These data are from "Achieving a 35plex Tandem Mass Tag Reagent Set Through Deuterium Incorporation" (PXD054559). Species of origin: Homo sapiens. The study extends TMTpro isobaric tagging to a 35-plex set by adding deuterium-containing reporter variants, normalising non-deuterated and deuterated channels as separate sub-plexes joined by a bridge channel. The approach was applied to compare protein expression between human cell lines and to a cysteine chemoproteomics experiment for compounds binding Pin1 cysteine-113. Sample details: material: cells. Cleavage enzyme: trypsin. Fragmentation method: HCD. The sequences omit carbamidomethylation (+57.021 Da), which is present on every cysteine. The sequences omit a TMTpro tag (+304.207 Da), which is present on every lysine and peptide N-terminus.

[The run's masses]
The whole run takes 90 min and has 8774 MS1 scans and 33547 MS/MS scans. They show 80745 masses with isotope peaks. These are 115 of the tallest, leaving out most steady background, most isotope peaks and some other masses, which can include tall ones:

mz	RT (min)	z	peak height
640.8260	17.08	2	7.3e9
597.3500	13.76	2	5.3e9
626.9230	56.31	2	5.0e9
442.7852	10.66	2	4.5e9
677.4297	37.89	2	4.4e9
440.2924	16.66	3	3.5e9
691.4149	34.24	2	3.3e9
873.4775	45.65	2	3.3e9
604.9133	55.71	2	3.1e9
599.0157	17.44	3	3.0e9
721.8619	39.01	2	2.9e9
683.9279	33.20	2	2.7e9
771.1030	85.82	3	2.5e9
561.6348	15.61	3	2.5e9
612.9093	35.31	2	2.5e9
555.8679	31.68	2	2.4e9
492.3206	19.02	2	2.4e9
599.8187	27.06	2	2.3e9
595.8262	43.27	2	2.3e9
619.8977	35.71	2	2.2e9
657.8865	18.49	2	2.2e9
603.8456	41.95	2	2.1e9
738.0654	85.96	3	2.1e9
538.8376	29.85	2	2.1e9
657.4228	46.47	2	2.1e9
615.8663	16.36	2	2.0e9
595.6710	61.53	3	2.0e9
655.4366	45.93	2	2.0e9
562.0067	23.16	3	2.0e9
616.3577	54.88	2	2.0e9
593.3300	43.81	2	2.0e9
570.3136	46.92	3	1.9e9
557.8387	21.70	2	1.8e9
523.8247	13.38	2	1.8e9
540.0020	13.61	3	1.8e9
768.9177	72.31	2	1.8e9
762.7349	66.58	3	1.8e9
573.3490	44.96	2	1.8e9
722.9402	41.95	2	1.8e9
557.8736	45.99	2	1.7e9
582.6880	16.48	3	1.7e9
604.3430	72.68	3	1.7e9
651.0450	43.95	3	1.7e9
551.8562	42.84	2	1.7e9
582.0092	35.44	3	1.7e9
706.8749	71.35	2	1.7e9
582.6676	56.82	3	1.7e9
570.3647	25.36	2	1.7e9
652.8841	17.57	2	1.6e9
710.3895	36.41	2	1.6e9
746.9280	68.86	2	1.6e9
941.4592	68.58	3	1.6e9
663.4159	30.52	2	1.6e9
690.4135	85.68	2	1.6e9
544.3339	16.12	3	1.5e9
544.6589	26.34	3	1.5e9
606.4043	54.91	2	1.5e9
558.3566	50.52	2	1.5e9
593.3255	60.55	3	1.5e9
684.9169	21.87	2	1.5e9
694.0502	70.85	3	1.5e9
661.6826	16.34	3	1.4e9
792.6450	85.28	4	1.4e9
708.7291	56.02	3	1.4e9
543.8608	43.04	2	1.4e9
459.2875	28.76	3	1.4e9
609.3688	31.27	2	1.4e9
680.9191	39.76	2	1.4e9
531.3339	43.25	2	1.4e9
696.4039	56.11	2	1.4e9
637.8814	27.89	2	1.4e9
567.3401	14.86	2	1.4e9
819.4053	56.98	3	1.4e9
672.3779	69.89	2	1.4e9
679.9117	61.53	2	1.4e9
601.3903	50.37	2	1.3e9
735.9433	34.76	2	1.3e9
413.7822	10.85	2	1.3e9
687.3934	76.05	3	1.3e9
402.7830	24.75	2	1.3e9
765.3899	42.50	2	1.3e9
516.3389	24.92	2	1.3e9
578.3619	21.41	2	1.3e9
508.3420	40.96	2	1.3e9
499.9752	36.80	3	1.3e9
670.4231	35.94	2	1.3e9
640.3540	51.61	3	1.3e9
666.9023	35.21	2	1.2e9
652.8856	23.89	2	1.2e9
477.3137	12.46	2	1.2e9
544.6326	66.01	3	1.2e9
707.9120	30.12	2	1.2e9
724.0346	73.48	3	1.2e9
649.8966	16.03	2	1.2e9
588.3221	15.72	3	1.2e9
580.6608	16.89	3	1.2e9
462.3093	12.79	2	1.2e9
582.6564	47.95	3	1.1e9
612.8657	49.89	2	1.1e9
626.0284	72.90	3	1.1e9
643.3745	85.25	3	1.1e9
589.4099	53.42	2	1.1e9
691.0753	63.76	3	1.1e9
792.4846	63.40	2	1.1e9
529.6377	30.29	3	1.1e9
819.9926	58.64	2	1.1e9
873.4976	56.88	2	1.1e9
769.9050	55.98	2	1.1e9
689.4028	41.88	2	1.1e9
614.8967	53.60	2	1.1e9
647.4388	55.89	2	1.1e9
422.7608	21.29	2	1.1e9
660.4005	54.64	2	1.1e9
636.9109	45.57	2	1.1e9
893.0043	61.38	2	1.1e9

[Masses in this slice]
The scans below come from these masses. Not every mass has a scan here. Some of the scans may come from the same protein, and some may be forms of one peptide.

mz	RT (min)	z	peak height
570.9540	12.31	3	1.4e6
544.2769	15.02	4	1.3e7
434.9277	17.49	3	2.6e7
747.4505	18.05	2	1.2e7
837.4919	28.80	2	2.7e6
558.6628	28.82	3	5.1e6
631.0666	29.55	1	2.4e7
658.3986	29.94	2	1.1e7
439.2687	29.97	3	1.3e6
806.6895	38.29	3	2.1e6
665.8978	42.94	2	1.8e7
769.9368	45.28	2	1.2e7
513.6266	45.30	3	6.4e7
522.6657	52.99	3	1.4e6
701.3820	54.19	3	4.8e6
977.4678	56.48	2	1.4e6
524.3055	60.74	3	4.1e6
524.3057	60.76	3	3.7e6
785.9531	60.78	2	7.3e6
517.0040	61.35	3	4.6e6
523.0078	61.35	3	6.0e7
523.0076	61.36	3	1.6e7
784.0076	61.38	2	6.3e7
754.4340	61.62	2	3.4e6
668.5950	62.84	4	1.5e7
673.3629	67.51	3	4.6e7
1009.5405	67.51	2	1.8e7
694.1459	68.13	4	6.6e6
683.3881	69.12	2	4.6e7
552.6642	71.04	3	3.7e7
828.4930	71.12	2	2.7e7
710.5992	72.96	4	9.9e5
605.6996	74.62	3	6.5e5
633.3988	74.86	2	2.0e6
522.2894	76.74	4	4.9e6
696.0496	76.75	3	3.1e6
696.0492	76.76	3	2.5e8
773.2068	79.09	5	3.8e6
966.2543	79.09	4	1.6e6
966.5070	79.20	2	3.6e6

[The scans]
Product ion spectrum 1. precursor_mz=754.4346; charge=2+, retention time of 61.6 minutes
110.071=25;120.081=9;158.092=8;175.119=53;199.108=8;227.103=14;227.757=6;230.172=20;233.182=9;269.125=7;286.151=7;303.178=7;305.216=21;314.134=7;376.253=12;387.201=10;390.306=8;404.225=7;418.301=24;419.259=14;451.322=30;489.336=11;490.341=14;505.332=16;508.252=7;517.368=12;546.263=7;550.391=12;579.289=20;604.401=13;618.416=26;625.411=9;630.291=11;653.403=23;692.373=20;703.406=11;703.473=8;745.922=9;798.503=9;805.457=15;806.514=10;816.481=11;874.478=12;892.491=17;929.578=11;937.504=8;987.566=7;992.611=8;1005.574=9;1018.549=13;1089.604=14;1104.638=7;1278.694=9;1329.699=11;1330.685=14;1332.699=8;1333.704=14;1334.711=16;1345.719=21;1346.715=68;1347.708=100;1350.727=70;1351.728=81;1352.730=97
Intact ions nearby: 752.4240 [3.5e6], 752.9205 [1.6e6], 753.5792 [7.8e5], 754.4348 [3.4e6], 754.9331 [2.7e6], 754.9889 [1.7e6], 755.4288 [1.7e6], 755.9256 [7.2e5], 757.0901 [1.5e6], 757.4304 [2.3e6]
Peak annotations:
y1	175.119
tag ion	305.216
b3	692.373
b2	579.289
b5	892.491
b4	805.457
b1	419.259
y9	1089.604
b5-H2O	874.478
y6	703.406
y8	929.578
y3-NH3	387.201
b6	1005.574
p-NH3(2+)	745.922
y1-NH3	158.092
b7	1104.638
y3	404.225
b6-H2O	987.566
y2	303.178
y2-NH3	286.151
Possible peptides:
1. NCIISLVTQR, 99%
Protein: Exosome complex component RRP4 (EXOSC2, Q13868)

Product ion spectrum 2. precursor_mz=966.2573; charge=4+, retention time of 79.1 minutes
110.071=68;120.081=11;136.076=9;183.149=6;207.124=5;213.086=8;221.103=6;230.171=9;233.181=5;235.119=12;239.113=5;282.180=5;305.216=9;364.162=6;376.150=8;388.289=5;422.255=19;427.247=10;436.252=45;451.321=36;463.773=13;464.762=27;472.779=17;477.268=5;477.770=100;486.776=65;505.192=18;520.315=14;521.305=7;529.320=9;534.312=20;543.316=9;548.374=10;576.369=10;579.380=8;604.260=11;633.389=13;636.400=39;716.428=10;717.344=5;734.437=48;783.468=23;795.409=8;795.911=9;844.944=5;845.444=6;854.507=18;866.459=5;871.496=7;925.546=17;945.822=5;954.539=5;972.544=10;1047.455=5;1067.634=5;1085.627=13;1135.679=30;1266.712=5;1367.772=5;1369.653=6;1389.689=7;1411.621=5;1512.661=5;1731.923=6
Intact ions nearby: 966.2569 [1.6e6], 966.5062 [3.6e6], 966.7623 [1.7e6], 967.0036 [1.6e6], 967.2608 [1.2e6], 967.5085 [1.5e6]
Peak annotations:
b7-H2O(2+)	477.770
H immonium	110.071
b7(2+)	486.776
b5	734.437
b6(2+)	436.252
y3	636.400
y1	451.321
y8	1135.679
y4	783.468
b8-H2O(2+)	534.312
y5	854.507
internal PDYE	505.192
y6	925.546
b8	1085.627
b4	633.389
internal PH	235.119
F immonium	120.081
internal PDYEV	604.260
b5-H2O	716.428
b7	972.544
b6-H2O(2+)	427.247
b3	576.369
a3	548.374
b8(2+)	543.316
b12(2+) 13C	795.911
Y immonium	136.076
tag ion	305.216
internal PD	213.086
y2	579.380
b12(2+)	795.409
internal PDY	376.150
b6	871.496
b13(2+) 13C	845.444
internal TH-H2O	221.103
internal EPH	364.162
b13(2+)	844.944
internal PH-CO	207.124
b7-H2O	954.539
internal TH	239.113
y10	1367.772
internal PIA	282.180
internal PDYEVL	717.344
y9	1266.712
Possible peptides:
1. TGLGTHTIPDYEVLSNEPHETMPIAAFGQK, 99%
Protein: Protein lin-9 homolog (LIN9, Q5TKA1)

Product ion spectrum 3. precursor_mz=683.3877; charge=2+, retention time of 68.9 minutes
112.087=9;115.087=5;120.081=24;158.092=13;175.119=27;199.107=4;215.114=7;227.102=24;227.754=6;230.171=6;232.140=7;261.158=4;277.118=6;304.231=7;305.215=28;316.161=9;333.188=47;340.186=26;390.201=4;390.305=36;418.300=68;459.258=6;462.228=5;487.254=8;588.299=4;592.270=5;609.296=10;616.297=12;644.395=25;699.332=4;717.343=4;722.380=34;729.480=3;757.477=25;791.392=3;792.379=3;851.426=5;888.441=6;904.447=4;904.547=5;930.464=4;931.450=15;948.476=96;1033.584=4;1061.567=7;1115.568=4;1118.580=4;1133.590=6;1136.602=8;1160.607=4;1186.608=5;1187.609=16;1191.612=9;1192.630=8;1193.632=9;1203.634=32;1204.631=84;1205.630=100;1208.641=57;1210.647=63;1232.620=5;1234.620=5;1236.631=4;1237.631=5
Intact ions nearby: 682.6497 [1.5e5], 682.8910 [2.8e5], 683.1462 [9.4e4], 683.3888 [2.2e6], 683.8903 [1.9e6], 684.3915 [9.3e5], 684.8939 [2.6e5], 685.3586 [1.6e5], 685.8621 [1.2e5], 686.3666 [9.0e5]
Peak annotations:
y8	948.476
b1	418.300
y3	333.188
a1	390.305
y6	722.380
tag ion	305.215
y1	175.119
internal PEL	340.186
b3	644.395
b4	757.477
F immonium	120.081
internal PE	227.102
y8-NH3	931.450
y1-NH3	158.092
internal PELFE	616.297
y5	609.296
R-NH3 immonium	112.087
y3-NH3	316.161
internal PELF	487.254
y2-NH3	215.114
y2	232.140
internal FE	277.118
y4	462.228
b5	904.547
y7	851.426
y5-NH3	592.270
internal PELFET	717.343
y8-H2O	930.464
b6	1033.584
internal ELF	390.201
internal LF	261.158
internal PE-CO	199.107
a4	729.480
Possible peptides:
1. LPELFETGR, 99%
Protein: Immunoglobulin-binding protein 1 (IGBP1, P78318)

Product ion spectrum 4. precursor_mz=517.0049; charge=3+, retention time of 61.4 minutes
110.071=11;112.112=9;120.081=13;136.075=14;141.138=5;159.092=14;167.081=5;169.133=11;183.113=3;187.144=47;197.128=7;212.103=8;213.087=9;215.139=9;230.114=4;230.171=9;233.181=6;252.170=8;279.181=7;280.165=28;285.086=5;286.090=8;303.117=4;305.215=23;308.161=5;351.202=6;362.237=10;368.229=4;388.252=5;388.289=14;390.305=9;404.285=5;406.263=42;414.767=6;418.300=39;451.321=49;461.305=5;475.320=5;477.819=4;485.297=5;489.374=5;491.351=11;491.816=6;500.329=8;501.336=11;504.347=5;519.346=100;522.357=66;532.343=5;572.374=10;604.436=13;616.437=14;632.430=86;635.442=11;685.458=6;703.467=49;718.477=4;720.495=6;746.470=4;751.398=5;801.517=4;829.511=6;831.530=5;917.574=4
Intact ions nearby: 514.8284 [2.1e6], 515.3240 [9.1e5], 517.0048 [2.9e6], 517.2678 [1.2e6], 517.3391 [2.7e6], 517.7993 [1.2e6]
Peak annotations:
b2	519.346
b3	632.430
y2	522.357
y1	451.321
b4	703.467
b1	406.263
tag ion	305.215
a3	604.436
y3	635.442
a2	491.351
internal T[Dehydrated]L-CO	169.133
b2-H2O	501.336
y8(2+)	572.374
internal QT[Dehydrated]	212.103
internal T[Dehydrated]L	197.128
y5-NH3	829.511
y5-H2O(2+)	414.767
b4-H2O	685.458
b5	831.530
y2-H2O	504.347
y6	917.574
y4	718.477
Possible peptides:
1. TLLAQT[Dehydrated]LAK, 90%
Protein: ATP-dependent clpX-like chaperone, mitochondrial (CLPX, O76031)

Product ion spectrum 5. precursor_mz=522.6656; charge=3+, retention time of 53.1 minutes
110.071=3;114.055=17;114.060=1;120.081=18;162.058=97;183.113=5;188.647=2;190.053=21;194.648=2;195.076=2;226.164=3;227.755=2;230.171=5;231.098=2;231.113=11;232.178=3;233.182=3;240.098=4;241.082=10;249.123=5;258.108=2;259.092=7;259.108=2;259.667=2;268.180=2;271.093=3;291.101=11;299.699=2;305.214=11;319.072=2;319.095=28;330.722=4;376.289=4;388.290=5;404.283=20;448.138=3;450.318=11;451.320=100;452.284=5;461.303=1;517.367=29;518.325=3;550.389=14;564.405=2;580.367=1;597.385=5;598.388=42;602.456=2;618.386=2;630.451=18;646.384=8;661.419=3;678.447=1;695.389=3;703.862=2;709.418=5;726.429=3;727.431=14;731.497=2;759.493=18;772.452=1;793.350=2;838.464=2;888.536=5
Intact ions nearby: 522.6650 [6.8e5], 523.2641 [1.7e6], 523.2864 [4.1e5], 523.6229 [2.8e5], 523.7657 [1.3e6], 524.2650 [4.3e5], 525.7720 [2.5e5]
Peak annotations:
y1	451.320
b2	517.367
b1	404.283
b3	630.451
b4	759.493
y2	550.389
tag ion	305.214
b5	888.536
a1	376.289
y3-NH3	661.419
y1(2+)	226.164
a3	602.456
a4	731.497
y3	678.447
Possible peptides:
1. VLLEEQVK, 95%
Protein: tRNA N(3)-cytidine methyltransferase METTL8, mitochondrial (METTL8, Q9H825)

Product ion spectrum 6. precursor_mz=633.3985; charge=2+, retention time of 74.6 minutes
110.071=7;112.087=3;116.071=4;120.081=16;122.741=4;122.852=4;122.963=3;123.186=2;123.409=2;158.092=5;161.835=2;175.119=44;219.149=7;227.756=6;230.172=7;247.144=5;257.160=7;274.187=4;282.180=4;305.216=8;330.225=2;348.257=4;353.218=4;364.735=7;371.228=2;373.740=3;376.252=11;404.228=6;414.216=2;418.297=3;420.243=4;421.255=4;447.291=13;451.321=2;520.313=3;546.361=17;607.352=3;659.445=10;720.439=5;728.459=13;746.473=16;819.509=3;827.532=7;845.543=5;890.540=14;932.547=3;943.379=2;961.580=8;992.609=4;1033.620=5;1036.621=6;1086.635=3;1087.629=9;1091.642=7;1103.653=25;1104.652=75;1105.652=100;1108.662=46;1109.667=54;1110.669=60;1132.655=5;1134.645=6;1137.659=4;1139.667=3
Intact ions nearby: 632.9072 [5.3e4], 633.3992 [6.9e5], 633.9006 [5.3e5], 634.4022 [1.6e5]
Peak annotations:
y1	175.119
b3	546.361
F immonium	120.081
b5	746.473
y8	890.540
b5-H2O	728.459
b2	447.291
b1	376.252
b4	659.445
tag ion	305.216
b6-H2O	827.532
y2-NH3	257.160
y3-NH3	404.228
b6	845.543
y6	720.439
y1-NH3	158.092
a1	348.257
b7	992.609
y3	421.255
y2	274.187
y7	819.509
y5	607.352
R-NH3 immonium	112.087
internal AVLS	371.228
Possible peptides:
1. AAVLSVFVR, 99%
Protein: Attractin (ATRN, O75882)

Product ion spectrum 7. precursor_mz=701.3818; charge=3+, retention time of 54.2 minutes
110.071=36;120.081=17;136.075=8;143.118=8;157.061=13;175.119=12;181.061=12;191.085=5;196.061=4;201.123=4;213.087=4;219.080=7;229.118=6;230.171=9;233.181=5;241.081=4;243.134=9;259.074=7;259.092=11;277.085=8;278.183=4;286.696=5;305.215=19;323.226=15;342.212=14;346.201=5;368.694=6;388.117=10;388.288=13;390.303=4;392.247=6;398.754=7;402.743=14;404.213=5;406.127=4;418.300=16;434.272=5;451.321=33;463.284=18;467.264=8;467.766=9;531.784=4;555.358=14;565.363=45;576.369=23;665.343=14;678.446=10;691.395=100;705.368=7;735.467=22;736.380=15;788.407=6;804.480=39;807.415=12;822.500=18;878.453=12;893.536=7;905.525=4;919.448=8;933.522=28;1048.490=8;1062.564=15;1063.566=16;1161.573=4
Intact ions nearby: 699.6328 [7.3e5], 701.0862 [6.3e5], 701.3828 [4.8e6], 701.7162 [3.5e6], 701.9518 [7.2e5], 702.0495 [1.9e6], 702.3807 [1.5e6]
Peak annotations:
b4	691.395
y2	565.363
b5	804.480
y1	451.321
b6	933.522
b3	576.369
y4	735.467
tag ion	305.215
y5	822.500
b2	463.284
b7 13C	1063.566
b7	1062.564
internal EE	259.092
internal EEM[Oxidation]-H2O	388.117
y3	678.446
internal LE	243.134
internal EM[Oxidation]	277.085
internal M[Oxidation]A	219.080
y6	893.536
internal EM[Oxidation]-H2O	259.074
b1	392.247
internal ID	229.118
internal M[Oxidation]A-CO	191.085
internal ID-CO	201.123
internal EE-H2O	241.081
a6	905.525
internal EEM[Oxidation]	406.127
Possible peptides:
1. SAIDLEEM[Oxidation]ASGLNK, 99%
Protein: Signal recognition particle subunit SRP54 (SRP54, P61011)

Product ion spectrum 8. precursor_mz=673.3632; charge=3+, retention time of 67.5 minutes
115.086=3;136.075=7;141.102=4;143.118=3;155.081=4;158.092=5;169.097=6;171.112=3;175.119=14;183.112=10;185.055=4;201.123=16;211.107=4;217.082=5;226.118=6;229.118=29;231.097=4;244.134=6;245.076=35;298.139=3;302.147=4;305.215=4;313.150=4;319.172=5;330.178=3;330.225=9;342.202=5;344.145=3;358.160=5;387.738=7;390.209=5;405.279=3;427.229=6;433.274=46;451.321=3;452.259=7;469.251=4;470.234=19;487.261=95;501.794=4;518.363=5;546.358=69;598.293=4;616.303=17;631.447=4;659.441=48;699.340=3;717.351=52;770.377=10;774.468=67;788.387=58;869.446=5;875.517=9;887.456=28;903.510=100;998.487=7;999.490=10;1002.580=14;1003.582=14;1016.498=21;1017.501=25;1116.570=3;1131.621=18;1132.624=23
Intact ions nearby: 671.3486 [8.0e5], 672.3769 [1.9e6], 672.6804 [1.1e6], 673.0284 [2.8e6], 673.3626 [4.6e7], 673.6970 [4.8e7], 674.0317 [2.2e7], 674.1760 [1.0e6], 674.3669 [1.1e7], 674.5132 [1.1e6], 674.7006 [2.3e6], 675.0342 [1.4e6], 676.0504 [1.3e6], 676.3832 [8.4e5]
Peak annotations:
b5	903.510
y5	487.261
b2	546.358
b4	774.468
y8	788.387
y7	717.351
b3	659.441
b1	433.274
internal DE	245.076
internal LD	229.118
y9	887.456
y10 13C	1017.501
b7 13C	1132.624
y10	1016.498
y5-NH3	470.234
b7	1131.621
y6	616.303
internal LD-CO	201.123
y1	175.119
b6 13C	1003.582
b6	1002.580
y8-H2O	770.377
a5	875.517
y10-H2O	998.487
internal PAG	226.118
y5(2+)	244.134
internal PA	169.097
a2	518.363
internal LDE	358.160
internal LLD	342.202
internal DE-CO	217.082
y3	319.172
y1-NH3	158.092
y9-H2O	869.446
y4	390.209
internal PA-CO	141.102
y3-NH3	302.147
y6-H2O	598.293
internal PAGS	313.150
a3	631.447
y5-H2O	469.251
tag ion	305.215
internal TE	231.097
internal VA-CO	143.118
internal VA	171.112
a1	405.279
internal EPA	298.139
internal DEV	344.145
y7-H2O	699.340
Possible peptides:
1. QLLDEVEVATEPAGSR, 99%
Protein: Immunoglobulin-binding protein 1 (IGBP1, P78318)

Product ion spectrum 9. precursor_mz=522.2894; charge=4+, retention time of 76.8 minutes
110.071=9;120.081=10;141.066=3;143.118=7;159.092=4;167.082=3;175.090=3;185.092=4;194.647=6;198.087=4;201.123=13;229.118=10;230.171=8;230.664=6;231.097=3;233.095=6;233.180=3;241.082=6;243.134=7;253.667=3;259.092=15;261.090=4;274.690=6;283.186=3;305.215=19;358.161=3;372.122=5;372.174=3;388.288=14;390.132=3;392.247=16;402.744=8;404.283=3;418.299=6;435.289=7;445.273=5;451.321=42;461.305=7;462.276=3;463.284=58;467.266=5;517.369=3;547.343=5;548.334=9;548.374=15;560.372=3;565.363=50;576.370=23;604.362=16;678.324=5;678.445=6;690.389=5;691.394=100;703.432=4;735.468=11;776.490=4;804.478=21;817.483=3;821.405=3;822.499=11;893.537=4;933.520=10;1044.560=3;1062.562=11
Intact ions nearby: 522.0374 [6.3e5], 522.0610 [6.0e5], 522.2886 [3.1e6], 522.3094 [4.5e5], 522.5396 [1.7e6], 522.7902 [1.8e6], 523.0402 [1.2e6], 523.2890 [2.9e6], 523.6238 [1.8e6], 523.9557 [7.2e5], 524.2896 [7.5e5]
Against scan 7, the neutral mass is about 16.00 Da lighter. Recurring here: that scan's b6, b7, y1, y2, y3, y4, y5 and y6.
Peak annotations:
b4	691.394
b2	463.284
y2	565.363
y1	451.321
b3	576.370
b5	804.478
tag ion	305.215
b1	392.247
a3	548.374
internal EE	259.092
internal ID-CO	201.123
b7	1062.562
y4	735.468
y5	822.499
internal ID	229.118
b6	933.520
y2-NH3	548.334
a2	435.289
internal LE	243.134
y3	678.445
internal EE-H2O	241.082
internal EM-CO	233.095
internal EEM-H2O	372.122
b2-H2O	445.273
y6	893.537
internal EM	261.090
internal DLE	358.161
internal LEE	372.174
internal EE-CO	231.097
b7-H2O	1044.560
internal EEM	390.132
y2(2+)	283.186
Possible peptides:
1. SAIDLEEMASGLNK, 99%
Protein: Signal recognition particle subunit SRP54 (SRP54, P61011)

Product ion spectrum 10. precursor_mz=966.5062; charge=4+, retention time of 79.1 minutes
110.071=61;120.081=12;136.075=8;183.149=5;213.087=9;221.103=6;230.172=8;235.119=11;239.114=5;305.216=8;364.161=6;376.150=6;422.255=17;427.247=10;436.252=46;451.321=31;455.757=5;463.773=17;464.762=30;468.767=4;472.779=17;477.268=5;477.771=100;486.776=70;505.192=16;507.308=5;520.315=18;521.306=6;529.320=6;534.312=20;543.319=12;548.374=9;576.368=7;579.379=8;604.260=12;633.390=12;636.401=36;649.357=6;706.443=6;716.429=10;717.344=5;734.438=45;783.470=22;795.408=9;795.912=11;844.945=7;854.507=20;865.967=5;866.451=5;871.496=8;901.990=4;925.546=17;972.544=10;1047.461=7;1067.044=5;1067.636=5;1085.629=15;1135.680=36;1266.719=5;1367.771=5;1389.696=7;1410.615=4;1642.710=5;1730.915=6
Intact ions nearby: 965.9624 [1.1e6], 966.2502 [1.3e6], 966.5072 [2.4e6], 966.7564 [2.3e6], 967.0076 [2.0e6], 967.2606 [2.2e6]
Peak annotations:
b7-H2O(2+)	477.771
b7(2+)	486.776
H immonium	110.071
b6(2+)	436.252
b5	734.438
y8	1135.680
y3	636.401
y1	451.321
y4	783.470
b8-H2O(2+)	534.312
y5	854.507
y6	925.546
internal PDYE	505.192
b8	1085.629
internal PDYEV	604.260
b4	633.390
F immonium	120.081
b8(2+)	543.319
b12(2+) 13C	795.912
internal PH	235.119
b5-H2O	716.429
b7	972.544
b6-H2O(2+)	427.247
a3	548.374
b12(2+)	795.408
internal PD	213.087
y2	579.379
Y immonium	136.075
tag ion	305.216
b6	871.496
b13(2+)	844.945
b3	576.368
internal PDY	376.150
internal TH-H2O	221.103
b10(2+)	649.357
internal EPH	364.161
y13	1730.915
a5	706.443
y10	1367.771
internal PDYEVL	717.344
internal TH	239.114
y9	1266.719
y13(2+)	865.967
Possible peptides:
1. TGLGTHTIPDYEVLSNEPHETMPIAAFGQK with an M+1 precursor, 80%
2. TGLGTHTIPDYEVLSN[Deamidated]EPHETMPIAAFGQK, 20%
A deamidated peptide is hard to tell from a heavier isotope of the unmodified one.
Protein: Protein lin-9 homolog (LIN9, Q5TKA1)

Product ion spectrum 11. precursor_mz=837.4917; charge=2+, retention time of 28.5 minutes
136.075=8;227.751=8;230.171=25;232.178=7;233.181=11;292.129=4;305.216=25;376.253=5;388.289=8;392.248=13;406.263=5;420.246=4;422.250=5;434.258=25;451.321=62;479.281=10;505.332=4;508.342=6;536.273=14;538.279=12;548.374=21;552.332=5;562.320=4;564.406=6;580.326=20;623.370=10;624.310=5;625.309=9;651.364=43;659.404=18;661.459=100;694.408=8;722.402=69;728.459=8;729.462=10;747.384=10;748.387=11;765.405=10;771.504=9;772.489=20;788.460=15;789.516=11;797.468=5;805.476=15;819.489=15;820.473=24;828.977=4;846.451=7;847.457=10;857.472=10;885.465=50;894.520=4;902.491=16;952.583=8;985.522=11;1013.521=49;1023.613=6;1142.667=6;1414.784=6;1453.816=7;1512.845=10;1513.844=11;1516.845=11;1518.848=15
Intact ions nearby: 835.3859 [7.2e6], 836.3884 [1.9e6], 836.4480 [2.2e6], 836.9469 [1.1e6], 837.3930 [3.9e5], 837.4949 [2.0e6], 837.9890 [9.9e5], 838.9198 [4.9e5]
Peak annotations:
y3	661.459
b5	722.402
y1	451.321
b6	885.465
b7	1013.521
b4	651.364
tag ion	305.216
b3	580.326
y4-NH3	772.489
b1	392.248
y4	789.516
a7	985.522
a6	857.472
b2	479.281
a4	623.370
y4-H2O	771.504
y5	952.583
Y immonium	136.075
a5	694.408
y2	564.406
y6	1023.613
a3	552.332
b3-H2O	562.320
p-NH3(2+)	828.977
internal YQ	292.129
Possible peptides:
1. SSTAAYQPIK, 99%
Protein: RecQ-like DNA helicase BLM (BLM, P54132)

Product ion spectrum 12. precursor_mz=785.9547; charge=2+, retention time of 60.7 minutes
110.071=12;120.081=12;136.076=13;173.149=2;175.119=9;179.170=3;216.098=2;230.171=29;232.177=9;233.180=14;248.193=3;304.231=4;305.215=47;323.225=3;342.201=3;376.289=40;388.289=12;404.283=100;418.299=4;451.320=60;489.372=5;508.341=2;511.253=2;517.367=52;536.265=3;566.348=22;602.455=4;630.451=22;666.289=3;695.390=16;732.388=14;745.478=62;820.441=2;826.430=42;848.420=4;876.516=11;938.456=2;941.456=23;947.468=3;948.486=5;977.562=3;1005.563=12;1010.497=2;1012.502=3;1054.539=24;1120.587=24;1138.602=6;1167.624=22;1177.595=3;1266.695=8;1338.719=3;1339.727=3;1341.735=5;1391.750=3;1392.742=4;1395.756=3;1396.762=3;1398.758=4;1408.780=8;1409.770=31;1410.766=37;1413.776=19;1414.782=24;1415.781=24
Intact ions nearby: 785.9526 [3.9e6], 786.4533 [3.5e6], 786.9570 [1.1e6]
Peak annotations:
b1	404.283
b4	745.478
y1	451.320
b2	517.367
tag ion	305.215
y4	826.430
a1	376.289
b7	1120.587
y6	1054.539
y5	941.456
y7	1167.624
b3	630.451
y2	566.348
y3	695.390
b6	1005.563
b5	876.516
a2	489.372
a3	602.455
internal ILD	342.201
a6	977.562
Possible peptides:
1. VILDMEDK, 99%
Protein: F-box/SPRY domain-containing protein 1 (FBXO45, P0C2W1)

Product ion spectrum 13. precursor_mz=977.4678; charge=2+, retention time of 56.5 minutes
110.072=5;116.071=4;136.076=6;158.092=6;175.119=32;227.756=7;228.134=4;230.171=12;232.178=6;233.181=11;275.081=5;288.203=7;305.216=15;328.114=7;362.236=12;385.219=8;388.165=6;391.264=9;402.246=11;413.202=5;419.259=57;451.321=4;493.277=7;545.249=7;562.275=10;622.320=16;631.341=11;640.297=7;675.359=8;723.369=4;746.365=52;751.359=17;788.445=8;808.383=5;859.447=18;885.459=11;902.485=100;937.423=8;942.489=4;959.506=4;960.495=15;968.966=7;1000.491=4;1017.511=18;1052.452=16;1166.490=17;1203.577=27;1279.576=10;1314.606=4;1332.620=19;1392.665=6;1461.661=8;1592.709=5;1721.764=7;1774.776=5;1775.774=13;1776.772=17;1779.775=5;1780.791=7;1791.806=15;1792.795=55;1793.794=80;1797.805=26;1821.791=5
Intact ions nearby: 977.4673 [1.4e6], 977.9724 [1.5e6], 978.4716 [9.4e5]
Peak annotations:
y7	902.485
y1	175.119
y10	1203.577
y11	1332.620
y8	1017.511
b4	751.359
b8	1166.490
b7	1052.452
b3	622.320
tag ion	305.216
b1	362.236
y7-NH3	885.459
y3	402.246
y4	562.275
b9	1279.576
y5	675.359
y12	1461.661
b6	937.423
y3-NH3	385.219
y6	788.445
b2	493.277
p-NH3(2+)	968.966
y4-NH3	545.249
y2	288.203
b10	1392.665
y1-NH3	158.092
internal LCN	388.165
internal CN	275.081
y13	1592.709
b5	808.383
a4	723.369
internal NL	228.134
y11-H2O	1314.606
y8-NH3	1000.491
Possible peptides:
1. GMEEGEDNLLCNLR, 99%
Protein: Integrator complex subunit 2 (INTS2, Q9H0H0)

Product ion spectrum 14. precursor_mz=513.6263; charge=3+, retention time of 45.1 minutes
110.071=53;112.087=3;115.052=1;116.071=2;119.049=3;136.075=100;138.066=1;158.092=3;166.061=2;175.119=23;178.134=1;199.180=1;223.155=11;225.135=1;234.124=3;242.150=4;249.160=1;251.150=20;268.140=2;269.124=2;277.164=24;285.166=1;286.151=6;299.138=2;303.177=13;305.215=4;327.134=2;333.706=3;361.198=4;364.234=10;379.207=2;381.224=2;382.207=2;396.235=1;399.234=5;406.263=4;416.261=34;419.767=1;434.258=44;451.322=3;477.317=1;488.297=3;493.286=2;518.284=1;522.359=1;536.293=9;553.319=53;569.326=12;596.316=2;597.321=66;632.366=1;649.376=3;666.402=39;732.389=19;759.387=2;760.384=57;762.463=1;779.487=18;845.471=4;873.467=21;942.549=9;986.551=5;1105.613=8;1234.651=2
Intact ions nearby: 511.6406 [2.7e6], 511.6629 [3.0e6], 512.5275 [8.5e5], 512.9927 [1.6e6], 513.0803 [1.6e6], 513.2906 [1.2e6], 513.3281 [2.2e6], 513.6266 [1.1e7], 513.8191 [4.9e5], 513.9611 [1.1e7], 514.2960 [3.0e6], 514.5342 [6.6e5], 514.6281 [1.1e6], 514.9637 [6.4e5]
Peak annotations:
Y immonium	136.075
b2	597.321
b3	760.384
H immonium	110.071
y4	553.319
b1	434.258
y5	666.402
y3	416.261
y4(2+)	277.164
y1	175.119
b4	873.467
internal LH	251.150
a3	732.389
y6	779.487
y2	303.177
a2	569.326
internal LH-CO	223.155
internal LLH	364.234
y4-NH3	536.293
y7	942.549
y8	1105.613
y2-NH3	286.151
y3-NH3	399.234
b5	986.551
a1	406.263
a4	845.471
internal LQ	242.150
tag ion	305.215
y5-NH3	649.376
y5(2+)	333.706
y1-NH3	158.092
R-NH3 immonium	112.087
internal YY-CO	299.138
internal HLQ	379.207
internal YY	327.134
y6-NH3	762.463
y2-H2O	285.166
internal LLHL	477.317
Possible peptides:
1. EYYLLHLQR, 99%
Protein: Immunoglobulin-binding protein 1 (IGBP1, P78318) (or a close relative)

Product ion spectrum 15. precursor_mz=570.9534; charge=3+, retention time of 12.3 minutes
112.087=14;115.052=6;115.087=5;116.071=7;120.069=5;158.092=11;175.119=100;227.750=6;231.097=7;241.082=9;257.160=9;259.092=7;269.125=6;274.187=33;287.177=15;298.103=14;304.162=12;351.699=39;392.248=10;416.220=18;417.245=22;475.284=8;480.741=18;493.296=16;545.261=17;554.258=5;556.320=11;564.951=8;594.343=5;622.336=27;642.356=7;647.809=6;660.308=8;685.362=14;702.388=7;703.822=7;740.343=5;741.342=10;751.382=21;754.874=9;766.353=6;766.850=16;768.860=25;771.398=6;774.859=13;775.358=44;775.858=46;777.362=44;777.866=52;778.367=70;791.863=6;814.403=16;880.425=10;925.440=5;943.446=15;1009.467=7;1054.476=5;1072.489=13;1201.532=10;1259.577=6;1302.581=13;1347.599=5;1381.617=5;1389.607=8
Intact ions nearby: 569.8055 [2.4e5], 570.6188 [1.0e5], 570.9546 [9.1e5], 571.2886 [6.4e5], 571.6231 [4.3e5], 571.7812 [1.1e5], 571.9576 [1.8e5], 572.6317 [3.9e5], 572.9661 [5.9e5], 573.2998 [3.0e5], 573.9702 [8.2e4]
Peak annotations:
y1	175.119
y5(2+)	351.699
b3	622.336
y3	417.245
b4	751.382
y7(2+)	480.741
y6(2+)	416.220
y8(2+)	545.261
y6-NH3	814.403
b2	493.296
y7-NH3	943.446
y4(2+)	287.177
y5-NH3	685.362
R-NH3 immonium	112.087
y8-NH3	1072.489
y10-NH3	1302.581
y2	304.162
y1-NH3	158.092
y4-NH3	556.320
b1	392.248
b5	880.425
y9-NH3	1201.532
internal EE-H2O	241.082
p-H2O(3+)	564.951
y10(2+)	660.308
b2-H2O	475.284
b6	1009.467
y5	702.388
internal EE	259.092
internal TE	231.097
b8(2+)	647.809
a3	594.343
Possible peptides:
1. STEEEEERLER, 99%
Protein: Carnosine N-methyltransferase (CARNMT1, Q8N4J0)

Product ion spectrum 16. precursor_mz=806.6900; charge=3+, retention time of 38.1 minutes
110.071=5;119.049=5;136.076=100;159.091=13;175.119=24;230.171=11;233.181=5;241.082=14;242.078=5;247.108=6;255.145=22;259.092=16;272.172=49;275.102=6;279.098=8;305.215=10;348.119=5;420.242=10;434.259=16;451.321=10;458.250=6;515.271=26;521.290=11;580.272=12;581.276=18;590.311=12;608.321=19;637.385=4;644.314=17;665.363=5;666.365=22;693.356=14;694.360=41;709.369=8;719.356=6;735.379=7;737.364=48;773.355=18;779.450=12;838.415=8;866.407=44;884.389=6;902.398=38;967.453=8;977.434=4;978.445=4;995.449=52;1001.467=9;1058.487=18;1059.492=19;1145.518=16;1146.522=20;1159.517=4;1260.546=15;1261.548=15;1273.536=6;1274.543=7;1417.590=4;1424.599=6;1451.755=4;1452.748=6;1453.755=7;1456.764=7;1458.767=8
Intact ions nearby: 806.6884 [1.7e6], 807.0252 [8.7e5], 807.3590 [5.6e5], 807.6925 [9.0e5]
Peak annotations:
Y immonium	136.076
b6	995.449
y2	272.172
b4	737.364
b5	866.407
y7	902.398
y4	515.271
y1	175.119
y2-NH3	255.145
y10 13C	1146.522
b3	608.321
y9 13C	1059.492
y9	1058.487
y6	773.355
y5	644.314
y10	1145.518
internal EE	259.092
b1	434.259
y11 13C	1261.548
y11	1260.546
internal EE-H2O	241.082
W immonium	159.091
b3-H2O	590.311
b2	521.290
tag ion	305.215
y8	1001.467
a6	967.453
a5	838.415
a4	709.369
internal YD	279.098
b8 13C	1274.543
y3	458.250
b8	1273.536
y7-H2O	884.389
b4-H2O	719.356
b6-H2O 13C	978.445
b6-H2O	977.434
b10	1417.590
Possible peptides:
1. ESSEEEYDSGVEEEGWPR, 99%
Protein: ATP-dependent clpX-like chaperone, mitochondrial (CLPX, O76031)

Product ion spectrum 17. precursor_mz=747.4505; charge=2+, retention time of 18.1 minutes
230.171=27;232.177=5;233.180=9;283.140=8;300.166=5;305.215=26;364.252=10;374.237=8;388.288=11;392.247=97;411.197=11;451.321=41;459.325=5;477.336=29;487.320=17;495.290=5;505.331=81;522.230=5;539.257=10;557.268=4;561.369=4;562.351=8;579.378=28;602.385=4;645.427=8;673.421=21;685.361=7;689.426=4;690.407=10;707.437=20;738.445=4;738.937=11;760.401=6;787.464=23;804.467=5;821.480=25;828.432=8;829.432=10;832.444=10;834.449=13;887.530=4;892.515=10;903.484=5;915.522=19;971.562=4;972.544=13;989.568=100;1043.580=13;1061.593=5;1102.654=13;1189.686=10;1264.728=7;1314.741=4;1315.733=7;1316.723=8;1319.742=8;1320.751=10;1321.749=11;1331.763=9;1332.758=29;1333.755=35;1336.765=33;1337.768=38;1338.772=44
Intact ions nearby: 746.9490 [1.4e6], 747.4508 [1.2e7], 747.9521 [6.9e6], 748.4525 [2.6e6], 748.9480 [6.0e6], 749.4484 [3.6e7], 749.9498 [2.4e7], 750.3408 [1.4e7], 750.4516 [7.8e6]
Peak annotations:
y6	989.568
b1	392.247
b2	505.331
y1	451.321
a2	477.336
y2	579.378
tag ion	305.215
y4	821.480
b5	787.464
b4	673.421
y3	707.437
b6	915.522
b2-H2O	487.320
y7	1102.654
y6-NH3	972.544
b7	1043.580
internal PANQ	411.197
p-NH3(2+)	738.937
y3-NH3	690.407
y5	892.515
internal PANQQ	539.257
a1	364.252
y2-NH3	562.351
a4	645.427
internal PAN	283.140
y6(2+)	495.290
b3	602.385
y2-H2O	561.369
a6	887.530
y3-H2O	689.426
p-H2O(2+)	738.445
Possible peptides:
1. SLPANQQK, 99%
Protein: Carnosine N-methyltransferase (CARNMT1, Q8N4J0)

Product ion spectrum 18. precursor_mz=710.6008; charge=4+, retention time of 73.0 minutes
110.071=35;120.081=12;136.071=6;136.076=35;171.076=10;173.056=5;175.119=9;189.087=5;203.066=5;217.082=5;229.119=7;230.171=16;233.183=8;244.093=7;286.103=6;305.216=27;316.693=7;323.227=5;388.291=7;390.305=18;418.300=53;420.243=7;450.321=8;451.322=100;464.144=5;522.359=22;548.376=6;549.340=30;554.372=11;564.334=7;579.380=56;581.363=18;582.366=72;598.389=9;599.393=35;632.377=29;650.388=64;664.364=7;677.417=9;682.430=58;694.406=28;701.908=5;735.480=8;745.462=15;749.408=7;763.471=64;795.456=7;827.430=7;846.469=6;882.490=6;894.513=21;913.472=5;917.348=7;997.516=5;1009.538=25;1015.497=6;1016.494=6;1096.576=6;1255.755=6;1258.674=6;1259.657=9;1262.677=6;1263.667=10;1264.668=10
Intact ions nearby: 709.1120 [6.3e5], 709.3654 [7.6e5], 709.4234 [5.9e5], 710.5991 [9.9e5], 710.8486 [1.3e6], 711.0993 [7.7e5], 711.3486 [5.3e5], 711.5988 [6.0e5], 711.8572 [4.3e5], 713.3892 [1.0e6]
Peak annotations:
y1	451.322
b3	650.388
b4	763.471
y3	579.380
b1	418.300
b2	549.340
b3-H2O	632.377
y4	694.406
tag ion	305.216
b6	1009.538
y2	522.359
b5	894.513
a1	390.305
b4-H2O	745.462
internal ST-H2O	171.076
a4	735.480
internal DQ	244.093
internal LD	229.119
y5	795.456
b7	1096.576
y6	882.490
internal DSM[Oxidation]N	464.144
y7	997.516
internal DS	203.066
internal TD	217.082
internal DG	173.056
internal ST	189.087
Possible peptides:
1. LMTIMDSM[Oxidation]NDQELDSTDGAK, 99%
Protein: Signal recognition particle subunit SRP54 (SRP54, P61011)

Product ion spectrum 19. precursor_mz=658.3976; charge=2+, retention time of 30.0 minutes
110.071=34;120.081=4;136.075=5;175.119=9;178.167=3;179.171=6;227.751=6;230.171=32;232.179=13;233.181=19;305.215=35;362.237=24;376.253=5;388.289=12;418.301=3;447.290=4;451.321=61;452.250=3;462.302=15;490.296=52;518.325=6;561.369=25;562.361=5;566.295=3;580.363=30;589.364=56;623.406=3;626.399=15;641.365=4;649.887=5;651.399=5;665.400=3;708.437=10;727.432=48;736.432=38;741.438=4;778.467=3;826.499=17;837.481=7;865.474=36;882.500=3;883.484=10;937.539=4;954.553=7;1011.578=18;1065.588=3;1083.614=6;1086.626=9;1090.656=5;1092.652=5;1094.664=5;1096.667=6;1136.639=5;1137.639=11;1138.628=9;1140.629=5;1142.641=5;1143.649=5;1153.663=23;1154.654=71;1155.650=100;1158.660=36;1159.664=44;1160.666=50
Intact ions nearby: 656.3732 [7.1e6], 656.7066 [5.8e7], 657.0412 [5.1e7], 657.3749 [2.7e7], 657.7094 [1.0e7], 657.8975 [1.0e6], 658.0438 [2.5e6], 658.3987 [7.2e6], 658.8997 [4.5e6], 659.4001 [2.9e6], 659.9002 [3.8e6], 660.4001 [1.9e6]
Peak annotations:
y1	451.321
b5	736.432
b6	865.474
tag ion	305.215
y2	580.363
a5	708.437
a6	837.481
b3	518.325
y2-H2O	562.361
y3	651.399
b1	376.253
p-NH3(2+)	649.887
F immonium	120.081
b2	447.290
b4	665.400
Possible peptides:
1. AAAFAEK, 99%
Protein: PRELI domain containing protein 3B (PRELID3B, Q9Y3B1) (or a close relative)

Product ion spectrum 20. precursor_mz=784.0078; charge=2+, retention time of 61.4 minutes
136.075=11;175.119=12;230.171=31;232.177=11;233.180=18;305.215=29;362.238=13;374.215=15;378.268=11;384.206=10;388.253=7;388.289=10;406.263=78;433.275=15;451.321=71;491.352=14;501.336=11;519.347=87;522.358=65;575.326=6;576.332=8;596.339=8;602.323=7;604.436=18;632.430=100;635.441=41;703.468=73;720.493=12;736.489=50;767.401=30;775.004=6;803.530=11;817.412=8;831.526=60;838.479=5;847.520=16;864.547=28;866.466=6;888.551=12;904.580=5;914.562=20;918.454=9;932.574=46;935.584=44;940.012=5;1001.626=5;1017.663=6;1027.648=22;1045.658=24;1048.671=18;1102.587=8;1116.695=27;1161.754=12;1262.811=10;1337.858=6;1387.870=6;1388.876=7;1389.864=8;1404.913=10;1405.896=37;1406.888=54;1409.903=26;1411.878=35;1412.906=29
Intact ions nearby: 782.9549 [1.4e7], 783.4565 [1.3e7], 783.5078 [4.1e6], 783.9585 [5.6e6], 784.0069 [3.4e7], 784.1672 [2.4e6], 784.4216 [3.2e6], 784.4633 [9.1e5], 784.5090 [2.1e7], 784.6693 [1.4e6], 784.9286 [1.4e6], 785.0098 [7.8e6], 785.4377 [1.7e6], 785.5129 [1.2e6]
Against scan 4, the neutral mass is about 18.01 Da heavier. The peaks in common include scan 4's b1, b2, b3, b4, b5, y1, y2 and y3. Moved by the same mass: that scan's y4 to 736.489, y6 to 935.584.
Peak annotations:
b3	632.430
b2	519.347
b1	406.263
b4	703.468
y1	451.321
y2	522.358
b5	831.526
y4	736.489
b6	932.574
y6	935.584
y3	635.441
tag ion	305.215
y5	864.547
b8	1116.695
b7	1045.658
b7-H2O	1027.648
b6-H2O	914.562
a3	604.436
y7	1048.671
y5-NH3	847.520
a2	491.352
y8	1161.754
b2-H2O	501.336
a5	803.530
a1	378.268
a7	1017.663
p-H2O(2+)	775.004
a6	904.580
Possible peptides:
1. TLLAQTLAK, 99%
Protein: ATP-dependent clpX-like chaperone, mitochondrial (CLPX, O76031)

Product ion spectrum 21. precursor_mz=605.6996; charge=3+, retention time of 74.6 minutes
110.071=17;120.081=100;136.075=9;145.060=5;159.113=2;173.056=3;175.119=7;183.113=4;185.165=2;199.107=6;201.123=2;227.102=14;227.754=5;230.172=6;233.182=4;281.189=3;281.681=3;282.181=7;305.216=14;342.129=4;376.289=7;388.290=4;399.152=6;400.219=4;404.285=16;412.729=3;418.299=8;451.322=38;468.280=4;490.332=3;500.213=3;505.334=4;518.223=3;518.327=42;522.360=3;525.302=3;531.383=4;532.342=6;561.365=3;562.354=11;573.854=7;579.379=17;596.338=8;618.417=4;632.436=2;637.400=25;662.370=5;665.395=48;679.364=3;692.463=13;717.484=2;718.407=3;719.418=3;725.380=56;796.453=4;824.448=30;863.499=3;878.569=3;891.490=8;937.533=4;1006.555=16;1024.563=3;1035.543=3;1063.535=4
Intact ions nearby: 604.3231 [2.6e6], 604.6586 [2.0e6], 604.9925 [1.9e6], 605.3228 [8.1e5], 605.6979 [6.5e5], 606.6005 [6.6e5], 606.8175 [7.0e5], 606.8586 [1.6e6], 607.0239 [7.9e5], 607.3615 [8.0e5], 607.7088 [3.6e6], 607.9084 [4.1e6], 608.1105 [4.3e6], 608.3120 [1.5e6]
Peak annotations:
b4	725.380
y1	451.322
b5	824.448
y2	579.379
b7-H2O	1006.555
tag ion	305.216
y3	692.463
y2-NH3	562.354
Y immonium	136.075
b3	596.338
internal IS-H2O	183.113
b1	468.280
b6	937.533
a5	796.453
y5	878.569
y2-NH3(2+)	281.681
b2	525.302
b7	1024.563
y2-H2O	561.365
internal IS	201.123
Possible peptides:
1. YGAEVISVLQK, 99%
Protein: RecQ-like DNA helicase BLM (BLM, P54132)

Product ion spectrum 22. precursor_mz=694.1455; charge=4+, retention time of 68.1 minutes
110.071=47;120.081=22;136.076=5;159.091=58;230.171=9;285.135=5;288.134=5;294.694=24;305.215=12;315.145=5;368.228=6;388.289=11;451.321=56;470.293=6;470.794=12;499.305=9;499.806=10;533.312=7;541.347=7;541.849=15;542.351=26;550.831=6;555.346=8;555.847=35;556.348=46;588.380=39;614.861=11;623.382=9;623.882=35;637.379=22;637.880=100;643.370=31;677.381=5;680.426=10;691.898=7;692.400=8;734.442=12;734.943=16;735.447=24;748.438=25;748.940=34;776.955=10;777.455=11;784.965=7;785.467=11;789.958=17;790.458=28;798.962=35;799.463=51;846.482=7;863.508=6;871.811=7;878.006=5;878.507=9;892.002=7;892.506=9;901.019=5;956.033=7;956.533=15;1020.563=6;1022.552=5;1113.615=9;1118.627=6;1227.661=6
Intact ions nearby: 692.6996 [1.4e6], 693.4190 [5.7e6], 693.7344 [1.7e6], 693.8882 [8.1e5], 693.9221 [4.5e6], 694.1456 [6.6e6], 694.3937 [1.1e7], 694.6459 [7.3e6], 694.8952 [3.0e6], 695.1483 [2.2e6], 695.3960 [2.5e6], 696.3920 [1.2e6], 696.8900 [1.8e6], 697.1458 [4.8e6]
Peak annotations:
W immonium	159.091
y1	451.321
b12(2+) 13C	799.463
H immonium	110.071
y2	588.380
b12(2+)	798.962
b11(2+) 13C	748.940
b9(2+)	643.370
b12-NH3(2+)	790.458
b11(2+)	748.438
y2(2+)	294.694
y3	735.447
F immonium	120.081
b12-H2O(2+)	789.958
b14(2+) 13C	956.533
tag ion	305.215
b8(2+)	614.861
b13(2+) 13C	892.506
b10(2+) 13C	692.400
y4-NH3	846.482
b10(2+)	691.898
b14(2+)	956.033
b13(2+)	892.002
y4	863.508
b7(2+)	550.831
y3(2+)	368.228
internal TW	288.134
internal WQ	315.145
internal FH	285.135
Possible peptides:
1. TVRPWGVQGPLTWQQFHK, 99%
Protein: Mediator of RNA polymerase II transcription subunit 13 (MED13, Q9UHV7)

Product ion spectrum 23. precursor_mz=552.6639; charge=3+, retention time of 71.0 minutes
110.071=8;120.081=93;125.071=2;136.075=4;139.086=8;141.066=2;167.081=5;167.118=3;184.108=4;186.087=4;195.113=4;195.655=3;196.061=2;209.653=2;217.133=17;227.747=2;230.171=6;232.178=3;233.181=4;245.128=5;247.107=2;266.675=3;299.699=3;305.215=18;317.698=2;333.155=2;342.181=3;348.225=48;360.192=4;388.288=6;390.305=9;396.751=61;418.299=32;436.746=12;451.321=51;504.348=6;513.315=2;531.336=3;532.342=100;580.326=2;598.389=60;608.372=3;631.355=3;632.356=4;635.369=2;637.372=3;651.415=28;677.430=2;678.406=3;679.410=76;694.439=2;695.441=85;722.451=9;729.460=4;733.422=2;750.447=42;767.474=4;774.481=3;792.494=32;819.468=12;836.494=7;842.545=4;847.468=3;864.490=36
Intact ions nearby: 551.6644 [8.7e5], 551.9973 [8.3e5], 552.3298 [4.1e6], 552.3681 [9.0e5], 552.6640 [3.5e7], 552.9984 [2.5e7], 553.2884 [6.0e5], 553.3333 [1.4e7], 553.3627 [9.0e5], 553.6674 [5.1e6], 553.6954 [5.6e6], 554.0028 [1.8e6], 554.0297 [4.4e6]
Peak annotations:
b2	532.342
F immonium	120.081
y3	695.441
b3	679.410
y4(2+)	396.751
y2	598.389
y1	451.321
y3(2+)	348.225
b4	750.447
b5	864.490
y4	792.494
b1	418.299
a3	651.415
tag ion	305.215
internal PF-CO	217.133
a1	390.305
a4	722.451
a5	836.494
a2	504.348
internal PF	245.128
internal AN	186.087
internal PP	195.113
y2(2+)	299.699
internal PP-CO	167.118
b5-NH3	847.468
y4-H2O	774.481
internal PPF	342.181
y3-H2O	677.430
internal NFA	333.155
b4-NH3	733.422
Possible peptides:
1. LNFANPPFK, 99%
Protein: Dual specificity mitogen-activated protein kinase kinase 4 (MAP2K4, P45985)

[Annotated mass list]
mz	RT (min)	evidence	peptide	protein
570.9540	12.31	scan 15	STEEEEERLER	CARNMT1
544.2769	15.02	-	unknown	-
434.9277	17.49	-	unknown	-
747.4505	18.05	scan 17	SLPANQQK	CARNMT1
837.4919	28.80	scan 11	SSTAAYQPIK	BLM
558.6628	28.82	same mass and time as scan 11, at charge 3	SSTAAYQPIK	BLM
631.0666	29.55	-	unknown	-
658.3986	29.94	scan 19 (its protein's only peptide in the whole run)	AAAFAEK	PRELID3B (or a close relative) (rests on one peptide)
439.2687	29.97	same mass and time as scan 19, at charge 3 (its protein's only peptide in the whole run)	AAAFAEK	PRELID3B (or a close relative) (rests on one peptide)
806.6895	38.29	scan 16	ESSEEEYDSGVEEEGWPR	CLPX
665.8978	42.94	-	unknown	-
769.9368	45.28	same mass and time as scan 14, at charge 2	EYYLLHLQR	IGBP1 (or a close relative)
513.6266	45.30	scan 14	EYYLLHLQR	IGBP1 (or a close relative)
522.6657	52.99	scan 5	VLLEEQVK	METTL8
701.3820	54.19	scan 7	SAIDLEEM[Oxidation]ASGLNK	SRP54
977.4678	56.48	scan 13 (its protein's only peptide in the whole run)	GMEEGEDNLLCNLR	INTS2 (rests on one peptide)
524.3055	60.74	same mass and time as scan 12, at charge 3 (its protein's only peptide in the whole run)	VILDMEDK	FBXO45 (rests on one peptide)
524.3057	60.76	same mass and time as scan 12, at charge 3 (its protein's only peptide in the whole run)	VILDMEDK	FBXO45 (rests on one peptide)
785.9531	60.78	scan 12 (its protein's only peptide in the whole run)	VILDMEDK	FBXO45 (rests on one peptide)
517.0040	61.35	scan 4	TLLAQT[Dehydrated]LAK	CLPX
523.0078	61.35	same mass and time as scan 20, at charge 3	TLLAQTLAK	CLPX
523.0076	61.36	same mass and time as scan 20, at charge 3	TLLAQTLAK	CLPX
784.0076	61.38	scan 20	TLLAQTLAK	CLPX
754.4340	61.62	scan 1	NCIISLVTQR	EXOSC2
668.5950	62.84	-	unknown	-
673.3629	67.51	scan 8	QLLDEVEVATEPAGSR	IGBP1
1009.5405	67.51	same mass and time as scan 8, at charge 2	QLLDEVEVATEPAGSR	IGBP1
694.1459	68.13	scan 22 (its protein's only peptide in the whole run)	TVRPWGVQGPLTWQQFHK	MED13 (rests on one peptide)
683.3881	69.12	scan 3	LPELFETGR	IGBP1
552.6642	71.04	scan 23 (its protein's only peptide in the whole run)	LNFANPPFK	MAP2K4 (rests on one peptide)
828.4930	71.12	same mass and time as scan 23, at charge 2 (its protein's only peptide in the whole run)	LNFANPPFK	MAP2K4 (rests on one peptide)
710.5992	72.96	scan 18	LMTIMDSM[Oxidation]NDQELDSTDGAK	SRP54
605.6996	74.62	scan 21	YGAEVISVLQK	BLM
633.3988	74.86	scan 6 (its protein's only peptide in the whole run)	AAVLSVFVR	ATRN (rests on one peptide)
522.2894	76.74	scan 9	SAIDLEEMASGLNK	SRP54
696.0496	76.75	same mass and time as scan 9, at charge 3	SAIDLEEMASGLNK	SRP54
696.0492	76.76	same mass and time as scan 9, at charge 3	SAIDLEEMASGLNK	SRP54
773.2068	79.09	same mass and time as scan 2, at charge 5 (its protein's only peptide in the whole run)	TGLGTHTIPDYEVLSNEPHETMPIAAFGQK	LIN9 (rests on one peptide)
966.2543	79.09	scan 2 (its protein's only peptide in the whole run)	TGLGTHTIPDYEVLSNEPHETMPIAAFGQK	LIN9 (rests on one peptide)
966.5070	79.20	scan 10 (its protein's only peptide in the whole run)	TGLGTHTIPDYEVLSNEPHETMPIAAFGQK with an M+1 precursor (uncertain)	LIN9 (rests on one peptide)

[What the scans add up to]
- Scans 3, 8 and 14: 3 peptides of Immunoglobulin-binding protein 1 (IGBP1, P78318). These scans cover residues 12-36 and 191-199 of its 339 residues. 1 of the peptides could also come from a close relative.
- Scans 4, 16 and 20: 2 peptides of ATP-dependent clpX-like chaperone, mitochondrial (CLPX, O76031). These scans cover residues 300-308 and 609-626 of its 633 residues.
- Scans 7, 9 and 18: 2 peptides of Signal recognition particle subunit SRP54 (SRP54, P61011). These scans cover residues 58-71 and 375-394 of its 504 residues.
- Scans 11 and 21: 2 peptides of RecQ-like DNA helicase BLM (BLM, P54132). These scans cover residues 579-588 and 1274-1284 of its 1417 residues.
- Scans 15 and 17: 2 peptides of Carnosine N-methyltransferase (CARNMT1, Q8N4J0). These scans cover residues 53-63 and 93-100 of its 409 residues.